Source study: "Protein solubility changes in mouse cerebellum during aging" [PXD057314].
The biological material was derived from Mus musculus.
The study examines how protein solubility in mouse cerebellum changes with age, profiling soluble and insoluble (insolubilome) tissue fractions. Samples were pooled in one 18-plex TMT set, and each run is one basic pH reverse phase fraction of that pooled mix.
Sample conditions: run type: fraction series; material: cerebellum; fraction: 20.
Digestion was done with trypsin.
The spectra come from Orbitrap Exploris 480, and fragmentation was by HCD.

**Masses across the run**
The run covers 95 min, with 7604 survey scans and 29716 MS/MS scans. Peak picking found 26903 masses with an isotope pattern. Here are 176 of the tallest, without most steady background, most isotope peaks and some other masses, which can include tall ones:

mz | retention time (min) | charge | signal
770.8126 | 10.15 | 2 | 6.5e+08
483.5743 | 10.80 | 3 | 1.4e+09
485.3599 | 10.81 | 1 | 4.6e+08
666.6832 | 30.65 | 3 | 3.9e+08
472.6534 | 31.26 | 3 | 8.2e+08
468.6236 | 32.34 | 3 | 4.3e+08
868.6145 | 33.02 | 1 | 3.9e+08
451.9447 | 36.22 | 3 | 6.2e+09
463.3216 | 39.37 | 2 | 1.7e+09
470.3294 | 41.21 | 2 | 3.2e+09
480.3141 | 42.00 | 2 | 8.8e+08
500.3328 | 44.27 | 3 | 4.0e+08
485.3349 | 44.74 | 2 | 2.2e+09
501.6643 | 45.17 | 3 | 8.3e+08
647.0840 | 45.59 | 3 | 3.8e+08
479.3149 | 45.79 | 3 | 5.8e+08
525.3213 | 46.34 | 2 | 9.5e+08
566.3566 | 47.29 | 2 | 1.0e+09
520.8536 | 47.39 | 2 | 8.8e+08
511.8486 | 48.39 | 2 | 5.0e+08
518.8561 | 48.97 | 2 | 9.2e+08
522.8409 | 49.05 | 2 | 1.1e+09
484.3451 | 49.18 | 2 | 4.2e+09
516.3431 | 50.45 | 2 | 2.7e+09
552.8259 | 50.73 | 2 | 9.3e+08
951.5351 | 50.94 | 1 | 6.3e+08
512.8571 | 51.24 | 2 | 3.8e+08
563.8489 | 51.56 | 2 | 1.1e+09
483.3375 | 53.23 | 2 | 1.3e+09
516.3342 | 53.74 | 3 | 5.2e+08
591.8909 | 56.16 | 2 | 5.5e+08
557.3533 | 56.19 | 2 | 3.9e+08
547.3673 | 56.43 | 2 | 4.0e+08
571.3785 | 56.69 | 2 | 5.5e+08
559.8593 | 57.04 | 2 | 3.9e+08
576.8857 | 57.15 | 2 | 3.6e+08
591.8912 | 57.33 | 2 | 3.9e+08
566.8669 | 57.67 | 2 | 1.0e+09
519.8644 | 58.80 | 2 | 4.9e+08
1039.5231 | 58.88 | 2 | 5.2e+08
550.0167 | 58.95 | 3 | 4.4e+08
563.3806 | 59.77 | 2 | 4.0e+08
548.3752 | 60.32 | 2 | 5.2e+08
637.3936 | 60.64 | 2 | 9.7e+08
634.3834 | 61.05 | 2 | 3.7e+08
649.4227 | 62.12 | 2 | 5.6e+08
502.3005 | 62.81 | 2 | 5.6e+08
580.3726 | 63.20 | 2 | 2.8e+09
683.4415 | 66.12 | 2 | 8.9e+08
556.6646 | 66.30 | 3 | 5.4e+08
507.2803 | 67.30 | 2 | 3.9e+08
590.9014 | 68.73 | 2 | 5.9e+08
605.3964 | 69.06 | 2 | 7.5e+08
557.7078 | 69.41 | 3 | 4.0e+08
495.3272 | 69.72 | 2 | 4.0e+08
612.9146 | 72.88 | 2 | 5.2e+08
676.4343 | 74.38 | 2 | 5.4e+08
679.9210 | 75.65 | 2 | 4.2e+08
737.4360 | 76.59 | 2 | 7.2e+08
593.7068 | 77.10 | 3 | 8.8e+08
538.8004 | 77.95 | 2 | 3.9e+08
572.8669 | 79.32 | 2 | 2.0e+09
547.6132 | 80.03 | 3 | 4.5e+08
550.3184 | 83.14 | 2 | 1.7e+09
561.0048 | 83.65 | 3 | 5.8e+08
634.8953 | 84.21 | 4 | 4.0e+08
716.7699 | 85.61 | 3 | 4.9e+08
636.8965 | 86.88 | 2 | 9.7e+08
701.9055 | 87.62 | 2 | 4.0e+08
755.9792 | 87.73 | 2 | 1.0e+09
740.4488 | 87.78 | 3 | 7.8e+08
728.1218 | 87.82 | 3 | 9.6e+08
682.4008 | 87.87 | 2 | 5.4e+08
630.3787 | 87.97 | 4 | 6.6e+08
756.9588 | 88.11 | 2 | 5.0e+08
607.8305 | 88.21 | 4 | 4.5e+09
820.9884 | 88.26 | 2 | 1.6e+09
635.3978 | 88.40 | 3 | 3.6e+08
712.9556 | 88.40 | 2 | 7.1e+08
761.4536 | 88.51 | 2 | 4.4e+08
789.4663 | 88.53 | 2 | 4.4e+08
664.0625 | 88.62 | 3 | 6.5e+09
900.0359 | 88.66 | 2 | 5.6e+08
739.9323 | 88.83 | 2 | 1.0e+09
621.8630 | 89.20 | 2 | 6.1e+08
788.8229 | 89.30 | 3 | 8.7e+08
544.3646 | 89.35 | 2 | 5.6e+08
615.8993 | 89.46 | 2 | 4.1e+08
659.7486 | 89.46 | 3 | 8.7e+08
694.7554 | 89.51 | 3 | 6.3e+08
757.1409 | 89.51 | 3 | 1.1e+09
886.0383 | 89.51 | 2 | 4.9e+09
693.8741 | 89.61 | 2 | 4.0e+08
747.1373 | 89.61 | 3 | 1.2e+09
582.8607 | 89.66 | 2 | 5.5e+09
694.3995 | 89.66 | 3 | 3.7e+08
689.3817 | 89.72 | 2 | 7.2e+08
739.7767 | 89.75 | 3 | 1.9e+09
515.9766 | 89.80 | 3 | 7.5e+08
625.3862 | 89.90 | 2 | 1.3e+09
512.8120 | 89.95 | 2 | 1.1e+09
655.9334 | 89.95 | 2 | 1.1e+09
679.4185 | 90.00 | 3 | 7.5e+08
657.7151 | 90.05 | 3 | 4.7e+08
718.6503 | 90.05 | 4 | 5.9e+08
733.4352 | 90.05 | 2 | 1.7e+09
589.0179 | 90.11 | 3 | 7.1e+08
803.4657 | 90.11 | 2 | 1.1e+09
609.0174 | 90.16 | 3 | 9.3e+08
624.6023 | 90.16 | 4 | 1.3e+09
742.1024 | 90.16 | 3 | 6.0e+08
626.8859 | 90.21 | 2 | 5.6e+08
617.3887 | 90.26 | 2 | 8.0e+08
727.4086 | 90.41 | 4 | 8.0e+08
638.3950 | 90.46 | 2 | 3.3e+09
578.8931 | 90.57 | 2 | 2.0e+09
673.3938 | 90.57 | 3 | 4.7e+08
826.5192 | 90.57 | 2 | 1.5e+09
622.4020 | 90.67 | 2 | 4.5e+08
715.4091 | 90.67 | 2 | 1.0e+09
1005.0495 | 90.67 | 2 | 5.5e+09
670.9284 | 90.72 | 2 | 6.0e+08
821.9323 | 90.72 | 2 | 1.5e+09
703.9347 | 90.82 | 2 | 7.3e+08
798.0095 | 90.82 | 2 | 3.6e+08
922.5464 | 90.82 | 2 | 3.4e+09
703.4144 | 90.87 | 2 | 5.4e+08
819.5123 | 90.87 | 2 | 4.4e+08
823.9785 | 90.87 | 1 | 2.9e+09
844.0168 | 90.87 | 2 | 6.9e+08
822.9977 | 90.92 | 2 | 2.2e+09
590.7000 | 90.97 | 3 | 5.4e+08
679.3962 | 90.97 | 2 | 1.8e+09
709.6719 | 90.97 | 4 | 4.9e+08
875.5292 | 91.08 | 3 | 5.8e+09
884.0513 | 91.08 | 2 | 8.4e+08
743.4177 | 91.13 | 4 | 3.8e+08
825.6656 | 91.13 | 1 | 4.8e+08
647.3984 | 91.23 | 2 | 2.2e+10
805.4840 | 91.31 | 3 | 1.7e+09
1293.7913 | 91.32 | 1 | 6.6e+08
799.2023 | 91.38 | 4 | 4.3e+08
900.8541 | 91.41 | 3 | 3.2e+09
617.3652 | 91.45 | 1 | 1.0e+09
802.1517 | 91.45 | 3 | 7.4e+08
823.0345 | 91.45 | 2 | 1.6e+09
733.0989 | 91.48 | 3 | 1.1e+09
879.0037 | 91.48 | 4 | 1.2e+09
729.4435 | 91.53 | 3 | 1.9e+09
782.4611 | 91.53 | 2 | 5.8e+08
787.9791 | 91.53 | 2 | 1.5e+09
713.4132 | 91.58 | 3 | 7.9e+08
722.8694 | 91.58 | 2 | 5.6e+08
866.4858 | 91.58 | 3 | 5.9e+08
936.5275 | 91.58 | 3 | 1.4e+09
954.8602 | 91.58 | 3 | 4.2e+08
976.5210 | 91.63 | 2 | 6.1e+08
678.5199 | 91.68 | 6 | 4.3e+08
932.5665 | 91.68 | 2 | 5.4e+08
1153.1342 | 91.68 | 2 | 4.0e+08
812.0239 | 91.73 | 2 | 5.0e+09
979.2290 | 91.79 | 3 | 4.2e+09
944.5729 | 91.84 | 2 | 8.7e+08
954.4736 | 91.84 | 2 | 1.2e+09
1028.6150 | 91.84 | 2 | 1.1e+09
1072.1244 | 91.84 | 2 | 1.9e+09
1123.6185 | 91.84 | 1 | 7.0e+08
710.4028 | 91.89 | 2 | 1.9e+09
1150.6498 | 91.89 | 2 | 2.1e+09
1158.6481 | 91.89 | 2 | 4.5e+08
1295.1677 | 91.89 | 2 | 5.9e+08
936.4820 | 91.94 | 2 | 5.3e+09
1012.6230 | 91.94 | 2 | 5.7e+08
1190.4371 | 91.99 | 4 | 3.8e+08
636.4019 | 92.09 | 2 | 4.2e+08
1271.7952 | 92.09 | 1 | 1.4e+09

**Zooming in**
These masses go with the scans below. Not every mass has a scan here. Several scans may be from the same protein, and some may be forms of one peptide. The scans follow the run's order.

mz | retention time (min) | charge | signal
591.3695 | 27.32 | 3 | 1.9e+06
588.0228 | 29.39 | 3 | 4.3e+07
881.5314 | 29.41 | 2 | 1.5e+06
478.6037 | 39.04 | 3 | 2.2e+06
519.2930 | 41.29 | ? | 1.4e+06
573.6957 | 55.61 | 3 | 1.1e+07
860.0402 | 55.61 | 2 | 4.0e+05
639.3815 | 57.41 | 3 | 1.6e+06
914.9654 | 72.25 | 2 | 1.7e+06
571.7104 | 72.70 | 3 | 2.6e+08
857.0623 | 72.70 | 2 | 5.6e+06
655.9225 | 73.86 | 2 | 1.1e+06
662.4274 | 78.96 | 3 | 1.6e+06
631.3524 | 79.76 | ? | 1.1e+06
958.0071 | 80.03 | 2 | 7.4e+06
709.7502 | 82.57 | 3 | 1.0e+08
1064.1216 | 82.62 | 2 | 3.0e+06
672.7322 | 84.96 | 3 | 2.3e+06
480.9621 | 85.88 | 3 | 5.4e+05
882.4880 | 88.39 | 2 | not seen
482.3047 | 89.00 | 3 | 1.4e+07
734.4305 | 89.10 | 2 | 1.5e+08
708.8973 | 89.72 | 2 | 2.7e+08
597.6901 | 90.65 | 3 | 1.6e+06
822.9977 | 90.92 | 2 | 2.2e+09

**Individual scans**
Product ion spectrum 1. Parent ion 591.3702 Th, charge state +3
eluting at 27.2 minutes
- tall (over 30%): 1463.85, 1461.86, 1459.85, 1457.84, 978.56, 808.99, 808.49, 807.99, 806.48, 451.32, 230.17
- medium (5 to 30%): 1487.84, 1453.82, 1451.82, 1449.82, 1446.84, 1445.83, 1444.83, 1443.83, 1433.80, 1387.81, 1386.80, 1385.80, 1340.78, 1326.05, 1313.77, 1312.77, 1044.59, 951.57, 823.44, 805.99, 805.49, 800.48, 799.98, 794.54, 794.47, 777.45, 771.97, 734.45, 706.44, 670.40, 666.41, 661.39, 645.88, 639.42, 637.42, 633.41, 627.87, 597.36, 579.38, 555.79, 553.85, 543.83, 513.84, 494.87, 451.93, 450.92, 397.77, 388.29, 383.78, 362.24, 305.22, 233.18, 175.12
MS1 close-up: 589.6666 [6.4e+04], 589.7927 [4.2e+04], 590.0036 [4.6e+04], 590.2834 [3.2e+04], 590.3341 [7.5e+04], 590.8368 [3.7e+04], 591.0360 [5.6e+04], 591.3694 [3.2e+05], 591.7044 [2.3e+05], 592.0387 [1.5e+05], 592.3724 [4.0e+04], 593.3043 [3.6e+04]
Interpretation: [+304.2071]-GK[+304.2071]PSQSQK[+304.2071] (prob. 99%)
Labelled peaks:
- 978.56: y6+
- 451.32: y1+
- 666.41: y3+
- 305.22: tag ion
- 661.39: b7++
- 794.54: b2+
- 794.47: y4+
- 597.36: b6++
- 579.38: y2+
- 362.24: b1+
- 397.77: b2++
- 777.45: y4-NH3+
- 553.85: b5++

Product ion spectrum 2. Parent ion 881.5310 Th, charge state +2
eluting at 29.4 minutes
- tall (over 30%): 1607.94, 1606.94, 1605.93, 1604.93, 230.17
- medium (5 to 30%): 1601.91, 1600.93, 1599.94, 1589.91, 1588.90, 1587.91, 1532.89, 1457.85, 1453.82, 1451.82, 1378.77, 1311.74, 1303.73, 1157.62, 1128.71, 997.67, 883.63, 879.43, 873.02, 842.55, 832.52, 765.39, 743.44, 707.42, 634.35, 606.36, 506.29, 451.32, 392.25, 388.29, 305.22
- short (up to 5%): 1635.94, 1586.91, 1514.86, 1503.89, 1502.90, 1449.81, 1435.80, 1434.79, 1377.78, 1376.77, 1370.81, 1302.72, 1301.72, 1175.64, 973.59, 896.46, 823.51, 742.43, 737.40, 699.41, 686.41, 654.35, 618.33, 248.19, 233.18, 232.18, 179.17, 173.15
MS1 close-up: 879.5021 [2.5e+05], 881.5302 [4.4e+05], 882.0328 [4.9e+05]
Interpretation: [+304.2071]-SNQMNK[+304.2071]K[+304.2071] (prob. 99%)
Labelled peaks:
- 305.22: tag ion
- 451.32: y1+
- 997.67: y3+
- 879.43: b5+
- 765.39: b4+
- 634.35: b3+
- 883.63: y2+
- 1128.71: y4+
- 392.25: b1+
- 873.02: precursor-NH3++
- 506.29: b2+
- 1311.74: b6+
- 606.36: a3+
- 1370.81: y6+
- 737.40: a4+

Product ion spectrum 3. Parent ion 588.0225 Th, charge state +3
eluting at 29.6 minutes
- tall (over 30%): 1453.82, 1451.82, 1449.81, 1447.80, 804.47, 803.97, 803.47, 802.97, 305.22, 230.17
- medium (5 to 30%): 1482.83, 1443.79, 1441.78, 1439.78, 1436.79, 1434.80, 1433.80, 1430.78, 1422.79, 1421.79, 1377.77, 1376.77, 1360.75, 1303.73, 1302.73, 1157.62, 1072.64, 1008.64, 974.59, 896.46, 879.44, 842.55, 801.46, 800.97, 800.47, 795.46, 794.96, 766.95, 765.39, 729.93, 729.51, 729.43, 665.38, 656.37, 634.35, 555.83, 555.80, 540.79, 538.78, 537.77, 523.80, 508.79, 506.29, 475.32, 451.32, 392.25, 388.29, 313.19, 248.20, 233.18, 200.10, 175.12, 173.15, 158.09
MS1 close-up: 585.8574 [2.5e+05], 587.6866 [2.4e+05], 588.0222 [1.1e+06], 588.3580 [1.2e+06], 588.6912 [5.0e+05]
Same neutral mass as scan 2, in a different charge state and at about the same time. The peaks in common include that scan's b1+, b2+, b3+, b4+, b5+ and y1+.
Interpretation: [+304.2071]-SNQMNK[+304.2071]K[+304.2071] (prob. 90%)
Labelled peaks:
- 305.22: tag ion
- 451.32: y1+
- 634.35: b3+
- 392.25: b1+
- 765.39: b4+
- 879.44: b5+
- 656.37: b6++
- 506.29: b2+

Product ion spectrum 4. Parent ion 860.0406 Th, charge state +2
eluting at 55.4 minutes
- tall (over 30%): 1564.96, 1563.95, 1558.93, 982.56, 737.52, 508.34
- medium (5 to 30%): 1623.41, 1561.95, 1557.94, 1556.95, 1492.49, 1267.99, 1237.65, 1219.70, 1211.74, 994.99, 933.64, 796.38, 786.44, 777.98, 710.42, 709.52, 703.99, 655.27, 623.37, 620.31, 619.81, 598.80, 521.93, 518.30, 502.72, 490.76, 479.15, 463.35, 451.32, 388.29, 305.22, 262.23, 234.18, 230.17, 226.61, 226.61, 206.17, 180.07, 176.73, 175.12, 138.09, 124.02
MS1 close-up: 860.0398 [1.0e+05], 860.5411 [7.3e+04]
Interpretation: [+304.2071]-K[+304.2071]PVYDGK[+304.2071] (prob. 95%)
Labelled peaks:
- 737.52: b1+
- 982.56: y6+
- 508.34: y2+
- 305.22: tag ion
- 786.44: y4+
- 1211.74: b5+
- 451.32: y1+
- 709.52: a1+
- 933.64: b3+
- 623.37: y3+

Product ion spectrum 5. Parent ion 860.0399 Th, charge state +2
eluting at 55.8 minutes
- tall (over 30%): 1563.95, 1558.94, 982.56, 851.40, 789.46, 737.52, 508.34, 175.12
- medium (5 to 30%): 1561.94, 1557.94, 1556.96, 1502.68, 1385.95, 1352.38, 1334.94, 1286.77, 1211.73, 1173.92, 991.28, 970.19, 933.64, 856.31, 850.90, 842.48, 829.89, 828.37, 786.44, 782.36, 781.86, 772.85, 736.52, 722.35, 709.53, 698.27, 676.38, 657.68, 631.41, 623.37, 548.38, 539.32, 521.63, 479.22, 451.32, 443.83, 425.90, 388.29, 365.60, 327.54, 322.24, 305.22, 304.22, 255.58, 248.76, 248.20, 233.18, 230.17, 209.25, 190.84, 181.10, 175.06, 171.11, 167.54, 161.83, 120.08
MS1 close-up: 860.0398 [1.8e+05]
Same precursor as scan 4 and at about the same time. The peaks in common include scan 4's b1+, b3+, b5+, y1+, y2+, y3+, y4+ and y6+.
Interpretation: [+304.2071]-K[+304.2071]PVYDGK[+304.2071] (prob. 95%)
Labelled peaks:
- 737.52: b1+
- 982.56: y6+
- 508.34: y2+
- 709.53: a1+
- 305.22: tag ion
- 1211.73: b5+
- 786.44: y4+
- 933.64: b3+
- 623.37: y3+
- 451.32: y1+

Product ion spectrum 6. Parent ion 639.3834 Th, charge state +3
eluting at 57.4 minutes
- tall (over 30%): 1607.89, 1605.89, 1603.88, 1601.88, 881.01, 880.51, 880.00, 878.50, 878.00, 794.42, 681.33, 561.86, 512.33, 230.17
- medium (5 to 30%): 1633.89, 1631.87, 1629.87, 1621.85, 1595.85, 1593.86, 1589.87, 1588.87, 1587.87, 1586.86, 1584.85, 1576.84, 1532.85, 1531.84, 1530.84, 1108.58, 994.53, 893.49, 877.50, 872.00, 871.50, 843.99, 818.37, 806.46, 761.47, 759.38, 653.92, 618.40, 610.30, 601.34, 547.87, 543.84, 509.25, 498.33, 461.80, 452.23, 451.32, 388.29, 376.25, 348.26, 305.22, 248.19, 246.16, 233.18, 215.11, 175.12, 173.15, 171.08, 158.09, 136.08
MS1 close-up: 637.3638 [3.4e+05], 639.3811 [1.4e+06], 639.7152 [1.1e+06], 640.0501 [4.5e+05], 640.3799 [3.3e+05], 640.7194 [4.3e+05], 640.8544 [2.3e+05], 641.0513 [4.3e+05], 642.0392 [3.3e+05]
Interpretation: [+304.2071]-AK[+304.2071]NTVIATGGYGR (prob. 99%)
Labelled peaks:
- 681.33: y7+
- 561.86: b5++
- 794.42: y8+
- 512.33: b4++
- 175.12: y1+
- 305.22: tag ion
- 618.40: b6++
- 1108.58: y11+
- 610.30: y6+
- 893.49: y9+
- 136.08: immonium Y
- 994.53: y10+
- 509.25: y5+
- 653.92: b7++
- 158.09: y1-NH3+
- 376.25: b1+
- 215.11: y2-NH3+
- 348.26: a1+
- 761.47: b10++
- 461.80: b3++
- 452.23: y4+

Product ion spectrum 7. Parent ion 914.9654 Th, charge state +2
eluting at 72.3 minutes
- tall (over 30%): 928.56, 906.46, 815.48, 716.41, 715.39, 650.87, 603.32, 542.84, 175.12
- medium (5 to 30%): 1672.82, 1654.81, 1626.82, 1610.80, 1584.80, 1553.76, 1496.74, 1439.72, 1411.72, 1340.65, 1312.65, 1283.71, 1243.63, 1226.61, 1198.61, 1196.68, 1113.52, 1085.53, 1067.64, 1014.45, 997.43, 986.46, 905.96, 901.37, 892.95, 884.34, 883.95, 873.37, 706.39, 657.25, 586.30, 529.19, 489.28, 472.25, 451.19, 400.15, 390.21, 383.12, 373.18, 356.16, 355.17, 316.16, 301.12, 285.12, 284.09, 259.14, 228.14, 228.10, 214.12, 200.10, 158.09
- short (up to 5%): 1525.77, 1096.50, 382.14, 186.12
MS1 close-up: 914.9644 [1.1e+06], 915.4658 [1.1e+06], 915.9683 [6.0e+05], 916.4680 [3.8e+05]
Interpretation: [+42.0106]-GQGDESERIVINVGGTR (prob. 99%)
Labelled peaks:
- 715.39: y13++
- 815.48: y8+
- 542.84: y10++
- 175.12: y1+
- 928.56: y9+
- 716.41: y7+
- 650.87: y12++
- 906.46: precursor-NH3++
- 603.32: y6+
- 905.96: precursor-H2O++
- 228.10: b2+
- 1113.52: b10+
- 1340.65: b12+
- 1283.71: y12-NH3+
- 390.21: y4+
- 1411.72: a13+
- 373.18: y4-NH3+
- 901.37: b8+
- 1067.64: y10-NH3+
- 158.09: y1-NH3+
- 1226.61: b11+
- 1196.68: y11-NH3+
- 489.28: y5+
- 1198.61: a11+
- 400.15: b4+
- 586.30: y6-NH3+
- 259.14: y2-NH3+
- 706.39: y13-H2O++
- 1584.80: y15-NH3+
- 285.12: b3+
- 529.19: b5+
- 1626.82: a16+
- 1014.45: b9+
- 986.46: a9+
- 1085.53: a10+
- 1439.72: b13+
- 451.19: b8++
- 316.16: y3-NH3+
- 1553.76: b15+
- 301.12: internal QGD
- 472.25: y5-NH3+
- 1654.81: b16+
- 1496.74: b14+
- 1312.65: a12+
- 884.34: b8-NH3+
- 200.10: a2+
- 997.43: b9-NH3+
- 383.12: b4-NH3+
- 214.12: internal NV
- 873.37: a8+
- 228.14: internal IN
- 1096.50: b10-NH3+
- 382.14: b4-H2O+
- 186.12: internal NV-CO
- 1525.77: a15+

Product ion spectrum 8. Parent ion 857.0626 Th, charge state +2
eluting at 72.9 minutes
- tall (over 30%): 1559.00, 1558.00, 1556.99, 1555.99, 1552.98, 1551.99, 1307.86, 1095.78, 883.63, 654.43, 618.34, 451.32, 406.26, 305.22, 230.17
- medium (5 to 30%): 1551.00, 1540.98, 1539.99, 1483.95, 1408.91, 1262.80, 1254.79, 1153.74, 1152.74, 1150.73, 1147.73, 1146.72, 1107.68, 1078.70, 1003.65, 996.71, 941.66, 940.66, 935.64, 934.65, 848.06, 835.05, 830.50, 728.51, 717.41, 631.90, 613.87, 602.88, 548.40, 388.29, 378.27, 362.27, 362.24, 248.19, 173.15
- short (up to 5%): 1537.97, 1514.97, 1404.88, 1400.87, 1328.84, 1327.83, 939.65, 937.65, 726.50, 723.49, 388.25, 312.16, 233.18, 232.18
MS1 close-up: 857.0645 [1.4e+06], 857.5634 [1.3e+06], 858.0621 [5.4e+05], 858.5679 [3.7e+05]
Interpretation: [+304.2071]-TPDVLK[+304.2071]K[+304.2071] (prob. 98%)
Labelled peaks:
- 406.26: b1+
- 1307.86: y6+
- 618.34: b3+
- 654.43: y6++
- 451.32: y1+
- 305.22: tag ion
- 883.63: y2+
- 1095.78: y4+
- 996.71: y3+
- 717.41: b4+
- 378.27: a1+
- 830.50: b5+
- 1262.80: b6+
- 848.06: precursor-H2O++
- 548.40: y4++
- 631.90: b6++
- 312.16: internal PDV

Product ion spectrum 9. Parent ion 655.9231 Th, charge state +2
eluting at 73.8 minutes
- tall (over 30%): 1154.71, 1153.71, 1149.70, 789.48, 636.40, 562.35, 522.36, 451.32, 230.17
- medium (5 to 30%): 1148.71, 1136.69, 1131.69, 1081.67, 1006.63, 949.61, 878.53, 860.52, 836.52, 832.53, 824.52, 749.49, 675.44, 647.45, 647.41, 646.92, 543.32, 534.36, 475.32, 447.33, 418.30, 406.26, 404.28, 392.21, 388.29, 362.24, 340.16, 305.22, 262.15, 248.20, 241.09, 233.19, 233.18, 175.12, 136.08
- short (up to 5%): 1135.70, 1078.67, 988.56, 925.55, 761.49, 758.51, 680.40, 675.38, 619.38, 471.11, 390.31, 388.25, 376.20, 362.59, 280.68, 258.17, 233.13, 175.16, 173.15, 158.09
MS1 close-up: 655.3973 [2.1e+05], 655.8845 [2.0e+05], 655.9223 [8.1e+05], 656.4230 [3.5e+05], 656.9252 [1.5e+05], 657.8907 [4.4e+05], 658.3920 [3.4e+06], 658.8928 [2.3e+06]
Interpretation: [+304.2071]-GLSLNAK[+304.2071] (prob. 99%)
Labelled peaks:
- 451.32: y1+
- 789.48: b5+
- 562.35: b3+
- 522.36: y2+
- 636.40: y3+
- 305.22: tag ion
- 475.32: b2+
- 836.52: y5+
- 675.44: b4+
- 860.52: b6+
- 362.24: b1+
- 749.49: y4+
- 447.33: a2+
- 647.45: a4+
- 646.92: precursor-H2O++
- 647.41: precursor-NH3++
- 949.61: y6+
- 832.53: a6+
- 534.36: a3+
- 619.38: y3-NH3+
- 761.49: a5+

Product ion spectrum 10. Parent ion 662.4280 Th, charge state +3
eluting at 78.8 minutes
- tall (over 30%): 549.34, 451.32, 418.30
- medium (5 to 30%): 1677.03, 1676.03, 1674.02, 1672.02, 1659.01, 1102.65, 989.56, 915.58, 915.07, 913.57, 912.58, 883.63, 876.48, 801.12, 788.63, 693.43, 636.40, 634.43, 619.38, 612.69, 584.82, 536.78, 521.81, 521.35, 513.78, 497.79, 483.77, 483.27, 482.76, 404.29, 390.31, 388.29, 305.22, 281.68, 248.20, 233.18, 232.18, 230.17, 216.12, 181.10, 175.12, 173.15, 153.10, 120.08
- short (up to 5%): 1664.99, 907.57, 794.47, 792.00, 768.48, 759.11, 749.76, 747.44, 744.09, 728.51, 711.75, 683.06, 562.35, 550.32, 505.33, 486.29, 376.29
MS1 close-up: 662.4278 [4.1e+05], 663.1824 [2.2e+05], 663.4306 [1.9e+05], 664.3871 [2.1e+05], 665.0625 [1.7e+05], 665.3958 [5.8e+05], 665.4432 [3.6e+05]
Interpretation: [+304.2071]-VTNQELLK[+304.2071]K[+304.2071] (prob. 99%)
Labelled peaks:
- 451.32: y1+
- 305.22: tag ion
- 404.29: b1+
- 876.48: b5+
- 619.38: b3+
- 883.63: y2+
- 989.56: b6+
- 1102.65: b7+
- 376.29: a1+
- 747.44: b4+
- 505.33: b2+

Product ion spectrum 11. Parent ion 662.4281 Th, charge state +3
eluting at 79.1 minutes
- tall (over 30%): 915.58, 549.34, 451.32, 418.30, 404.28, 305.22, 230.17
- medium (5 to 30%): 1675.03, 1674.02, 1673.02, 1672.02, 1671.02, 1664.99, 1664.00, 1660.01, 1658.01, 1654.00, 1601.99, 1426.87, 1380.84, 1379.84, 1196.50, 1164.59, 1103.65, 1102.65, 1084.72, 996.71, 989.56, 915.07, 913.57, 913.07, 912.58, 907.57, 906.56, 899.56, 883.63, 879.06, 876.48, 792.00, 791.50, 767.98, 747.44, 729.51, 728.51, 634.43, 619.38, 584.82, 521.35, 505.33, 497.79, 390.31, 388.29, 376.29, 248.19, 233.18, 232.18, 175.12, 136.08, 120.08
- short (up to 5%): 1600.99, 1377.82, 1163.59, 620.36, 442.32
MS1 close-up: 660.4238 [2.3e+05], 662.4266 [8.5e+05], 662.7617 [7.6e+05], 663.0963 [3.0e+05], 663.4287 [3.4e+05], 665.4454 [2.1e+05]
The same precursor as scan 10 and at about the same time. Shared peaks include scan 10's b2+, b3+, b4+, b5+, b6+, b7+, y1+ and y2+.
Interpretation: [+304.2071]-VTNQELLK[+304.2071]K[+304.2071] (prob. 99%)
Labelled peaks:
- 451.32: y1+
- 404.28: b1+
- 305.22: tag ion
- 876.48: b5+
- 989.56: b6+
- 505.33: b2+
- 376.29: a1+
- 1103.65: b7+ iso1
- 883.63: y2+
- 747.44: b4+
- 792.00: y8++ iso1
- 619.38: b3+
- 791.50: y8++
- 1102.65: b7+
- 767.98: b8++
- 996.71: y3+
- 442.32: y2++

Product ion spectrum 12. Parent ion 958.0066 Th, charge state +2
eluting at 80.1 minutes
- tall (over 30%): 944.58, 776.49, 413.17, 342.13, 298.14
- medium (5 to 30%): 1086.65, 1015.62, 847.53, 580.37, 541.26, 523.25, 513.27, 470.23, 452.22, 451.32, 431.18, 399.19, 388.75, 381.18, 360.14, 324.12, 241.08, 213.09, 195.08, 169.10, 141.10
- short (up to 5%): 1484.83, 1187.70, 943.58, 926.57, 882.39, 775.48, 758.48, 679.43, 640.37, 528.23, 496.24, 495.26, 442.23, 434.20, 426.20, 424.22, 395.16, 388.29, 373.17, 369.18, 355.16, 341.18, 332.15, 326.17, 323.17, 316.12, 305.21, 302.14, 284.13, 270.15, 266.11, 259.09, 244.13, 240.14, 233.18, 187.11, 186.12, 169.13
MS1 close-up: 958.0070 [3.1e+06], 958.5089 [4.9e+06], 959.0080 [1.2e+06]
Interpretation: [+42.0106]-SETAPAETAAPAPVEK[+304.2071] (prob. 99%)
Labelled peaks:
- 944.58: y6+
- 776.49: y4+
- 342.13: b3-H2O+
- 298.14: internal PAE
- 413.17: b4-H2O+
- 580.37: y2+
- 451.32: y1+
- 169.10: internal AP
- 1015.62: y7+
- 399.19: internal ETAP
- 541.26: internal PAETAA
- 360.14: b3+
- 470.23: internal PAETA
- 847.53: y5+
- 431.18: b4+
- 141.10: internal AP-CO
- 241.08: b2-H2O+
- 1086.65: y8+
- 284.13: internal ETA-H2O
- 679.43: y3+
- 1484.83: y12+
- 302.14: internal ETA
- 259.09: b2+
- 369.18: internal APAE
- 1187.70: y9+
- 758.48: y4-H2O+
- 270.15: internal TAP
- 305.21: tag ion
- 240.14: internal APA
- 326.17: internal PVE
- 332.15: a3+
- 926.57: y6-H2O+
- 528.23: b5+
- 341.18: internal TAPA
- 882.39: b9-H2O+
- 373.17: internal AETA
- 244.13: internal TAA

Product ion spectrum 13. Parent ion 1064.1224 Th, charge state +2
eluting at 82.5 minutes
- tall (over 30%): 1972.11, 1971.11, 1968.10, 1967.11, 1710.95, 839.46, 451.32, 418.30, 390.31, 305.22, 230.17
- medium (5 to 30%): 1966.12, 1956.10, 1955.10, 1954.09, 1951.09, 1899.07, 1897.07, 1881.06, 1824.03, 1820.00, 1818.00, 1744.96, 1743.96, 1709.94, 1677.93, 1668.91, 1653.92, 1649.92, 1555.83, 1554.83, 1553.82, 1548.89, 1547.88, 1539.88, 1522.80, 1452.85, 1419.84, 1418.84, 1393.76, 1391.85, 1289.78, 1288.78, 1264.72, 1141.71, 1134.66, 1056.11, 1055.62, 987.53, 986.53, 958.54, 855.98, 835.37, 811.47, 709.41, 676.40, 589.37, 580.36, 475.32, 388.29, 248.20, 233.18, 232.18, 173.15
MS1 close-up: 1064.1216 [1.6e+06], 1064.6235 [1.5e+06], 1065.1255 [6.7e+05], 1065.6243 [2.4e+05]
Interpretation: [+304.2071]-IGNSYFK[+304.2071]EEK[+304.2071] (prob. 99%)
Labelled peaks:
- 418.30: b1+
- 305.22: tag ion
- 451.32: y1+
- 390.31: a1+
- 839.46: b5+
- 589.37: b3+
- 1141.71: y4+
- 580.36: y2+
- 1289.78: y5+ iso1
- 1288.78: y5+
- 676.40: b4+
- 709.41: y3+
- 1419.84: b7+ iso1
- 987.53: b6+ iso1
- 986.53: b6+
- 475.32: b2+
- 1418.84: b7+
- 811.47: a5+
- 1709.94: y9+
- 1547.88: b8+
- 958.54: a6+

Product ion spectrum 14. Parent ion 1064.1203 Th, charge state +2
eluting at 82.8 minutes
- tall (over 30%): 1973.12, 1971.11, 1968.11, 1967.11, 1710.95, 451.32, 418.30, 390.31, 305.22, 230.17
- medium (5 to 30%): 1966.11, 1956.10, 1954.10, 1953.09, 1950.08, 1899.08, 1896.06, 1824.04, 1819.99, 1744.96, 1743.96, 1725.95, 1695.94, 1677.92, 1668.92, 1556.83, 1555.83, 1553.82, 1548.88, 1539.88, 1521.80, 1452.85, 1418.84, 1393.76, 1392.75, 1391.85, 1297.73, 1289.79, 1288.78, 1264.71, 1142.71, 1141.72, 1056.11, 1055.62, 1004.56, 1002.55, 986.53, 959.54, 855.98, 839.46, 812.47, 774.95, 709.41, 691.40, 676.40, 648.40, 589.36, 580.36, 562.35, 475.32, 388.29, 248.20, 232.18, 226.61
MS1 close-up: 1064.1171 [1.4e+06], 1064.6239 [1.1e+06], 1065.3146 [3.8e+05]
Same precursor as scan 13 and at about the same time. Shared peaks include that scan's b5+, b6+, b7+, y1+, y2+, y3+, y4+ and y5+.
Interpretation: [+304.2071]-IGNSYFK[+304.2071]EEK[+304.2071] (prob. 99%)
Labelled peaks:
- 305.22: tag ion
- 418.30: b1+
- 451.32: y1+
- 390.31: a1+
- 709.41: y3+
- 839.46: b5+
- 580.36: y2+
- 1142.71: y4+ iso1
- 589.36: b3+
- 676.40: b4+
- 1141.72: y4+
- 1056.11: precursor-NH3++ iso1
- 1418.84: b7+
- 986.53: b6+
- 648.40: a4+
- 475.32: b2+
- 1288.78: y5+
- 691.40: y3-H2O+
- 1055.62: precursor-NH3++
- 562.35: y2-H2O+

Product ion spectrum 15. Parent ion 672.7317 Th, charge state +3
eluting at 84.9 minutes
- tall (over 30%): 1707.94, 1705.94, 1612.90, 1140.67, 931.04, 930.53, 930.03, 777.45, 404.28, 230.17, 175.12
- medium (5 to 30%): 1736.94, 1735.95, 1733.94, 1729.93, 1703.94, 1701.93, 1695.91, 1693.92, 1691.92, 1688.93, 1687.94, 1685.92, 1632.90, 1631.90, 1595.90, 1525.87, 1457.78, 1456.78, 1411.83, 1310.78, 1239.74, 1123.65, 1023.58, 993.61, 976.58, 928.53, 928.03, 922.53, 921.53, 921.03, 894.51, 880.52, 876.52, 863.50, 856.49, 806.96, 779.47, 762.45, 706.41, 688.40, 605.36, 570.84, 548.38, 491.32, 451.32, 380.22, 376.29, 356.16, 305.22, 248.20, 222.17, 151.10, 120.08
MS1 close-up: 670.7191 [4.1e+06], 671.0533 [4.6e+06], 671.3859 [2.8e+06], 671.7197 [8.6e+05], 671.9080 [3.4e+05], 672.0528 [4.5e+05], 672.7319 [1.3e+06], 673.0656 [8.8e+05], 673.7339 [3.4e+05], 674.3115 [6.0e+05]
Interpretation: [+304.2071]-VSGGTAVFITGK[+304.2071]DR (prob. 99%)
Labelled peaks:
- 175.12: y1+
- 777.45: b6+
- 1612.90: y13+
- 1140.67: y7+
- 404.28: b1+
- 880.52: y5+
- 876.52: b7+
- 706.41: b5+
- 305.22: tag ion
- 993.61: y6+
- 806.96: y13++
- 1239.74: y8+
- 120.08: immonium F
- 376.29: a1+
- 1525.87: y12+
- 605.36: b4+
- 1310.78: y9+
- 779.47: y4+
- 1023.58: b8+
- 688.40: b5-H2O+
- 570.84: y7++
- 863.50: y5-NH3+
- 762.45: y4-NH3+
- 1123.65: y7-NH3+
- 976.58: y6-NH3+
- 491.32: b2+
- 1411.83: y10+

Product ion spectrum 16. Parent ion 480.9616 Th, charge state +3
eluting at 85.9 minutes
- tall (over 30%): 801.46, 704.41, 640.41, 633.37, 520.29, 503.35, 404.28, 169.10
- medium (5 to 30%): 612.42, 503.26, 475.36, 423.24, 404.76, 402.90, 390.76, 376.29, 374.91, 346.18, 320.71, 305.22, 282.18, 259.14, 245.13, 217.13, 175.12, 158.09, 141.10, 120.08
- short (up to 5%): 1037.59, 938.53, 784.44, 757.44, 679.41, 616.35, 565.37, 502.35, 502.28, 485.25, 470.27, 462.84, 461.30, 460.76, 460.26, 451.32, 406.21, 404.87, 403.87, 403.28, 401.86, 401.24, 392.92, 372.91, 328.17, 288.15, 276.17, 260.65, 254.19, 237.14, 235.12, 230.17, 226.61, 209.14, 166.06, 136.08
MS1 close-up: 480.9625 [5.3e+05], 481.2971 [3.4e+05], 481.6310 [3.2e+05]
Interpretation: [+304.2071]-VVHPALPFTR (prob. 99%)
Labelled peaks:
- 503.35: b2+
- 520.29: y4+
- 801.46: y7+
- 404.28: b1+
- 169.10: internal PA
- 704.41: y6+
- 633.37: y5+
- 640.41: b3+
- 141.10: internal PA-CO
- 320.71: b3++
- 175.12: y1+
- 376.29: a1+
- 503.26: y4-NH3+
- 612.42: a3+
- 282.18: internal PAL
- 404.76: b5++
- 305.22: tag ion
- 259.14: y2-NH3+
- 120.08: immonium F
- 245.13: internal PF
- 217.13: internal PF-CO
- 475.36: a2+
- 423.24: y3+
- 158.09: y1-NH3+
- 346.18: internal PFT
- 260.65: y4++
- 406.21: y3-NH3+
- 938.53: y8+
- 276.17: y2+
- 460.76: y8-H2O++
- 1037.59: y9+
- 461.30: b6++
- 237.14: internal VH
- 401.24: y7++
- 616.35: y5-NH3+
- 784.44: y7-NH3+
- 502.28: y4-H2O+
- 235.12: internal HP
- 328.17: internal PFT-H2O
- 209.14: internal VH-CO

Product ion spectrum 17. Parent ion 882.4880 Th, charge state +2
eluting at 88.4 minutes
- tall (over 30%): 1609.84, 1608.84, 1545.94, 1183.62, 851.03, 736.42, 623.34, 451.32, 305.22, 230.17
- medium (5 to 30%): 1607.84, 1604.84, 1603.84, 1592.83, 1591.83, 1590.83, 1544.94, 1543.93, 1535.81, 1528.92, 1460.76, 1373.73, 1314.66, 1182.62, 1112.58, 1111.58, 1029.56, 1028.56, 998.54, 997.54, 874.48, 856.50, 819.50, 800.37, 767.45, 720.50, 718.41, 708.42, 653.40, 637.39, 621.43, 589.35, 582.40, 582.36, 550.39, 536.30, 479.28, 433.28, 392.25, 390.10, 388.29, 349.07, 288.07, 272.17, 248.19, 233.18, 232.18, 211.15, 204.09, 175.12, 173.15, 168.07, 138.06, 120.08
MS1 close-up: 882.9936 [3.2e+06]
Interpretation: [+304.2071]-SSGSLFNNAMK[+304.2071] (prob. 99%)
Labelled peaks:
- 451.32: y1+
- 305.22: tag ion
- 736.42: b5+
- 623.34: b4+
- 582.36: y2+
- 392.25: b1+
- 653.40: y3+
- 998.54: b7+ iso1
- 997.54: b7+
- 708.42: a5+
- 1182.62: b9+
- 536.30: b3+
- 1111.58: b8+
- 767.45: y4+
- 479.28: b2+
- 1028.56: y6+
- 120.08: immonium F
- 718.41: b5-H2O+

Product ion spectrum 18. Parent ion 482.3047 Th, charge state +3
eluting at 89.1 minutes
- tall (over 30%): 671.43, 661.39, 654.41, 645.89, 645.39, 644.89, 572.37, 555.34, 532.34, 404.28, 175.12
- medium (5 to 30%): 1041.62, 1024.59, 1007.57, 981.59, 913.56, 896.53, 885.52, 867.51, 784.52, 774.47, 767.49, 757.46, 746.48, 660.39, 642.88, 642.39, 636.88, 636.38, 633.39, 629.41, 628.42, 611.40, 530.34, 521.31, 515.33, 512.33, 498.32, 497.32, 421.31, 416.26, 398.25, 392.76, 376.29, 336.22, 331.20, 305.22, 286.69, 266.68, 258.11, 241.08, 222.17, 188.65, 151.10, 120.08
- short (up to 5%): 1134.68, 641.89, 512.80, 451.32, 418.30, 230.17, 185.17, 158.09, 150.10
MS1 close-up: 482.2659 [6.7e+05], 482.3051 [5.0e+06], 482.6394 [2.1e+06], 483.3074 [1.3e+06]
Interpretation: [+304.2071]-VQEIVGALRR (prob. 99%)
Labelled peaks:
- 661.39: b3+
- 175.12: y1+
- 404.28: b1+
- 532.34: b2+
- 555.34: y5-NH3+
- 572.37: y5+
- 654.41: y6-NH3+
- 671.43: y6+
- 774.47: b4+
- 392.76: y7++
- 1024.59: y9-NH3+
- 1041.62: y9+
- 336.22: y6++
- 896.53: y8-NH3+
- 633.39: a3+
- 305.22: tag ion
- 521.31: y9++
- 258.11: internal QE
- 784.52: y7+
- 376.29: a1+
- 767.49: y7-NH3+
- 913.56: y8+
- 398.25: internal GALR
- 498.32: y4-NH3+
- 746.48: a4+
- 286.69: y5++
- 158.09: y1-NH3+
- 512.80: y9-NH3++

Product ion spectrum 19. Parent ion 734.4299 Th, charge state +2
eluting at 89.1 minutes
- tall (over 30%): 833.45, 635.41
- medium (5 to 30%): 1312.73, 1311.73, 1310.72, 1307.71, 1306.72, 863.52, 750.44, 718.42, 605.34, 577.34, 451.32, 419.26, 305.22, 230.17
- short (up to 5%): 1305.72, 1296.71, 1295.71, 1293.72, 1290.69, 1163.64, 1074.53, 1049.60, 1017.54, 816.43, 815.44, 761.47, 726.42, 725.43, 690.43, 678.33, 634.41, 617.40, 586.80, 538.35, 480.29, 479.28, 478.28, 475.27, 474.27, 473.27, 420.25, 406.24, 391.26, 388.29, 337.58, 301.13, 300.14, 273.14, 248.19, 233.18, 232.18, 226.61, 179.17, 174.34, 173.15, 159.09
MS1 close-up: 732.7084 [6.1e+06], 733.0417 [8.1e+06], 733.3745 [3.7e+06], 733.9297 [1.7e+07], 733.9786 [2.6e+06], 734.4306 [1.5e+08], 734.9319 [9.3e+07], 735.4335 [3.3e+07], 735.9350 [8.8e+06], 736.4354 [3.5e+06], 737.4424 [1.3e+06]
Interpretation: [+304.2071]-NWLDPSK[+304.2071] (prob. 99%)
Labelled peaks:
- 635.41: y3+
- 833.45: b4+
- 419.26: b1+
- 605.34: b2+
- 718.42: b3+
- 451.32: y1+
- 577.34: a2+
- 750.44: y4+
- 305.22: tag ion
- 863.52: y5+
- 538.35: y2+
- 1049.60: y6+
- 690.43: a3+
- 391.26: a1+
- 816.43: b4-NH3+
- 617.40: y3-H2O+
- 1017.54: b6+
- 159.09: immonium W
- 725.43: precursor-H2O++
- 815.44: b4-H2O+

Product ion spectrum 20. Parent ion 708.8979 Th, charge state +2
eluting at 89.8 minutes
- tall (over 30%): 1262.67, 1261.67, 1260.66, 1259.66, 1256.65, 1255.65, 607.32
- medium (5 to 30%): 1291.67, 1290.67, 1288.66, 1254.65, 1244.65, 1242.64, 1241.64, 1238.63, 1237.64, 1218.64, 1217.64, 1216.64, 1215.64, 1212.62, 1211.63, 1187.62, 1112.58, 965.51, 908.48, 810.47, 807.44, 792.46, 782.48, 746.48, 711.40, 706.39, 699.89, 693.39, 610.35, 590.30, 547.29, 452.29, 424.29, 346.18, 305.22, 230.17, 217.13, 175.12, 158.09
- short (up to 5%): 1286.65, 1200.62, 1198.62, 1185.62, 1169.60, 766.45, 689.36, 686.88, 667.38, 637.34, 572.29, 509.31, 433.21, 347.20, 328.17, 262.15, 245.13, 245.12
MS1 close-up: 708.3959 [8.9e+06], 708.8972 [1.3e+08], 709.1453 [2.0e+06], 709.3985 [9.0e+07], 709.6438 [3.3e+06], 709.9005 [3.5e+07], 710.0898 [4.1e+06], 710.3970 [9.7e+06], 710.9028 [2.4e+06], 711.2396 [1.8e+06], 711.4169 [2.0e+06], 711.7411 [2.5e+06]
Interpretation: [+304.2071]-FGTTVPFTSR (prob. 99%)
Labelled peaks:
- 607.32: y5+
- 590.30: y5-NH3+
- 810.47: b5+
- 711.40: b4+
- 175.12: y1+
- 965.51: y9+
- 346.18: y3-NH3+
- 610.35: b3+
- 452.29: b1+
- 792.46: b5-H2O+
- 706.39: y6+
- 807.44: y7+
- 693.39: b4-H2O+
- 305.22: tag ion
- 424.29: a1+
- 782.48: a5+
- 908.48: y8+
- 158.09: y1-NH3+
- 699.89: precursor-H2O++
- 262.15: y2+
- 245.12: y2-NH3+
- 689.36: y6-NH3+
- 433.21: internal PFTS
- 509.31: b2+

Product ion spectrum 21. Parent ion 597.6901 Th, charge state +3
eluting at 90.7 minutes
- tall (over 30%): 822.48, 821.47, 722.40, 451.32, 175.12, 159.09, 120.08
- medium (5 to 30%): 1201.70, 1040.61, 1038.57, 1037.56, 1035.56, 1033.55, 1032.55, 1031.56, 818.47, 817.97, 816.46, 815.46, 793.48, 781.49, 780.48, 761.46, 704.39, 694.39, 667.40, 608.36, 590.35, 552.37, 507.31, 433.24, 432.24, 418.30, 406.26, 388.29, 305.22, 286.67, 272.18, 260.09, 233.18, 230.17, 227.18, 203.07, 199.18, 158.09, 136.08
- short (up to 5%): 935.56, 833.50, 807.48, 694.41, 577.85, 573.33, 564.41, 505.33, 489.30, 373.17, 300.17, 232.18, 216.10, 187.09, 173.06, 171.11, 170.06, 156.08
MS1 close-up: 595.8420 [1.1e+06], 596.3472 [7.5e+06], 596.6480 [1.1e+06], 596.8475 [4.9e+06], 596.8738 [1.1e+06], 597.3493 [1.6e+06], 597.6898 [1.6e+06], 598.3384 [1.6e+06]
Interpretation: [+304.2071]-REPPSLLGYLSVR (prob. 90%)
Labelled peaks:
- 175.12: y1+
- 305.22: tag ion
- 136.08: immonium Y
- 1201.70: y11+
- 694.39: y6+
- 158.09: y1-NH3+
- 573.33: b2-NH3+
- 577.85: b8++
- 807.48: y7+

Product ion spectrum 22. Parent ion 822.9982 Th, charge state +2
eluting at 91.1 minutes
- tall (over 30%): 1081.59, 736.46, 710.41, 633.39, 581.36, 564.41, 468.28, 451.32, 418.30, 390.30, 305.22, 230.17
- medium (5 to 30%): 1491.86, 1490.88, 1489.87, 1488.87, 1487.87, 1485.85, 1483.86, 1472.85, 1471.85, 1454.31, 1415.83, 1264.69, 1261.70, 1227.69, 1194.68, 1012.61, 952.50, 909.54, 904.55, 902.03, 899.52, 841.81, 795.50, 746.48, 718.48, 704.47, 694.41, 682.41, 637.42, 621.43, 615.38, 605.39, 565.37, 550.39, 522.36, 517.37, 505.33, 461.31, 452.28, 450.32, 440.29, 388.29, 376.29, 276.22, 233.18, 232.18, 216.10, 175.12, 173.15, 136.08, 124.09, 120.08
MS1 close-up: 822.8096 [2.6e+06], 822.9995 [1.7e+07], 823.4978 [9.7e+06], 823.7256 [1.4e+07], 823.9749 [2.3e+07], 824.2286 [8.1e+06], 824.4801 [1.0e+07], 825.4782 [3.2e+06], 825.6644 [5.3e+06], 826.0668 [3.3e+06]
Interpretation: [+304.2071]-ISQLYGDLK[+304.2071] (prob. 99%)
Labelled peaks:
- 451.32: y1+
- 418.30: b1+
- 305.22: tag ion
- 564.41: y2+
- 633.39: b3+
- 1081.59: b7+
- 390.30: a1+
- 736.46: y4+
- 746.48: b4+
- 899.52: y5+
- 1227.69: y8+
- 909.54: b5+
- 505.33: b2+
- 136.08: immonium Y
- 1012.61: y6+
- 615.38: b3-H2O+
- 718.48: a4+
- 1194.68: b8+
- 605.39: a3+

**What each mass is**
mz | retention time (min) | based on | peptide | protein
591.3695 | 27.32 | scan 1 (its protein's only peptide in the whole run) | [+304.2071]-GK[+304.2071]PSQSQK[+304.2071] | Pop1 (rests on one peptide)
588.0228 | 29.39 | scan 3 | [+304.2071]-SNQMNK[+304.2071]K[+304.2071] | Dnm1
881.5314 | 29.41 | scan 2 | [+304.2071]-SNQMNK[+304.2071]K[+304.2071] | Dnm1
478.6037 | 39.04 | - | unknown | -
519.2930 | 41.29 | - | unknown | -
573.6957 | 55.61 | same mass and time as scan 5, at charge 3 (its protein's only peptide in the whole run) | [+304.2071]-K[+304.2071]PVYDGK[+304.2071] | Ago1 (rests on one peptide)
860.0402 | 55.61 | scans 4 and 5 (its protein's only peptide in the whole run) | [+304.2071]-K[+304.2071]PVYDGK[+304.2071] | Ago1 (rests on one peptide)
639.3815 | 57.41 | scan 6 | [+304.2071]-AK[+304.2071]NTVIATGGYGR | Sdha
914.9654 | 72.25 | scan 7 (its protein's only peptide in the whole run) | [+42.0106]-GQGDESERIVINVGGTR | Kcnc1 (rests on one peptide)
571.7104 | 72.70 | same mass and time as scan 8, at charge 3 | [+304.2071]-TPDVLK[+304.2071]K[+304.2071] | Stip1
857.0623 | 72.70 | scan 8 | [+304.2071]-TPDVLK[+304.2071]K[+304.2071] | Stip1
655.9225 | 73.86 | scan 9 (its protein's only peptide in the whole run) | [+304.2071]-GLSLNAK[+304.2071] | Orm2 (rests on one peptide)
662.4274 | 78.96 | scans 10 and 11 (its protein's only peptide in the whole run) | [+304.2071]-VTNQELLK[+304.2071]K[+304.2071] | Tmem214 (rests on one peptide)
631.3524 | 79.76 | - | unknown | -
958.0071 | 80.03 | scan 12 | [+42.0106]-SETAPAETAAPAPVEK[+304.2071] | H1-5
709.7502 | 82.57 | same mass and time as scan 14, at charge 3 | [+304.2071]-IGNSYFK[+304.2071]EEK[+304.2071] | Stip1
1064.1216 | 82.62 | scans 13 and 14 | [+304.2071]-IGNSYFK[+304.2071]EEK[+304.2071] | Stip1
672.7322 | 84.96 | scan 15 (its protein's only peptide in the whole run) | [+304.2071]-VSGGTAVFITGK[+304.2071]DR | Vwa5a (rests on one peptide)
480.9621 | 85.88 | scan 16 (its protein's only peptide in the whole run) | [+304.2071]-VVHPALPFTR | Blnk (rests on one peptide)
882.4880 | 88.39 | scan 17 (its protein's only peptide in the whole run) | [+304.2071]-SSGSLFNNAMK[+304.2071] | Mug1 (rests on one peptide)
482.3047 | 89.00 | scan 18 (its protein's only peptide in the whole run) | [+304.2071]-VQEIVGALRR | Nt5c3b (rests on one peptide)
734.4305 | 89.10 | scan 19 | [+304.2071]-NWLDPSK[+304.2071] | Epb41l1
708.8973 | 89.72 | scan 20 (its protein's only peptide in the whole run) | [+304.2071]-FGTTVPFTSR | Pals2 (rests on one peptide)
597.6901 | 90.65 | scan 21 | [+304.2071]-REPPSLLGYLSVR | Znf219
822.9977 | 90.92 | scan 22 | [+304.2071]-ISQLYGDLK[+304.2071] | Sdha

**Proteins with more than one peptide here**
- Scans 6 and 22: 2 peptides of Succinate dehydrogenase [ubiquinone] flavoprotein subunit, mitochondrial (Sdha, Q8K2B3). These scans cover residues 249-261 and 539-547 of its 664 residues.
- Scans 8, 13 and 14: 2 peptides of Stress-induced-phosphoprotein 1 (Stip1, Q60864). These scans cover residues 306-315 and 332-338 of its 543 residues.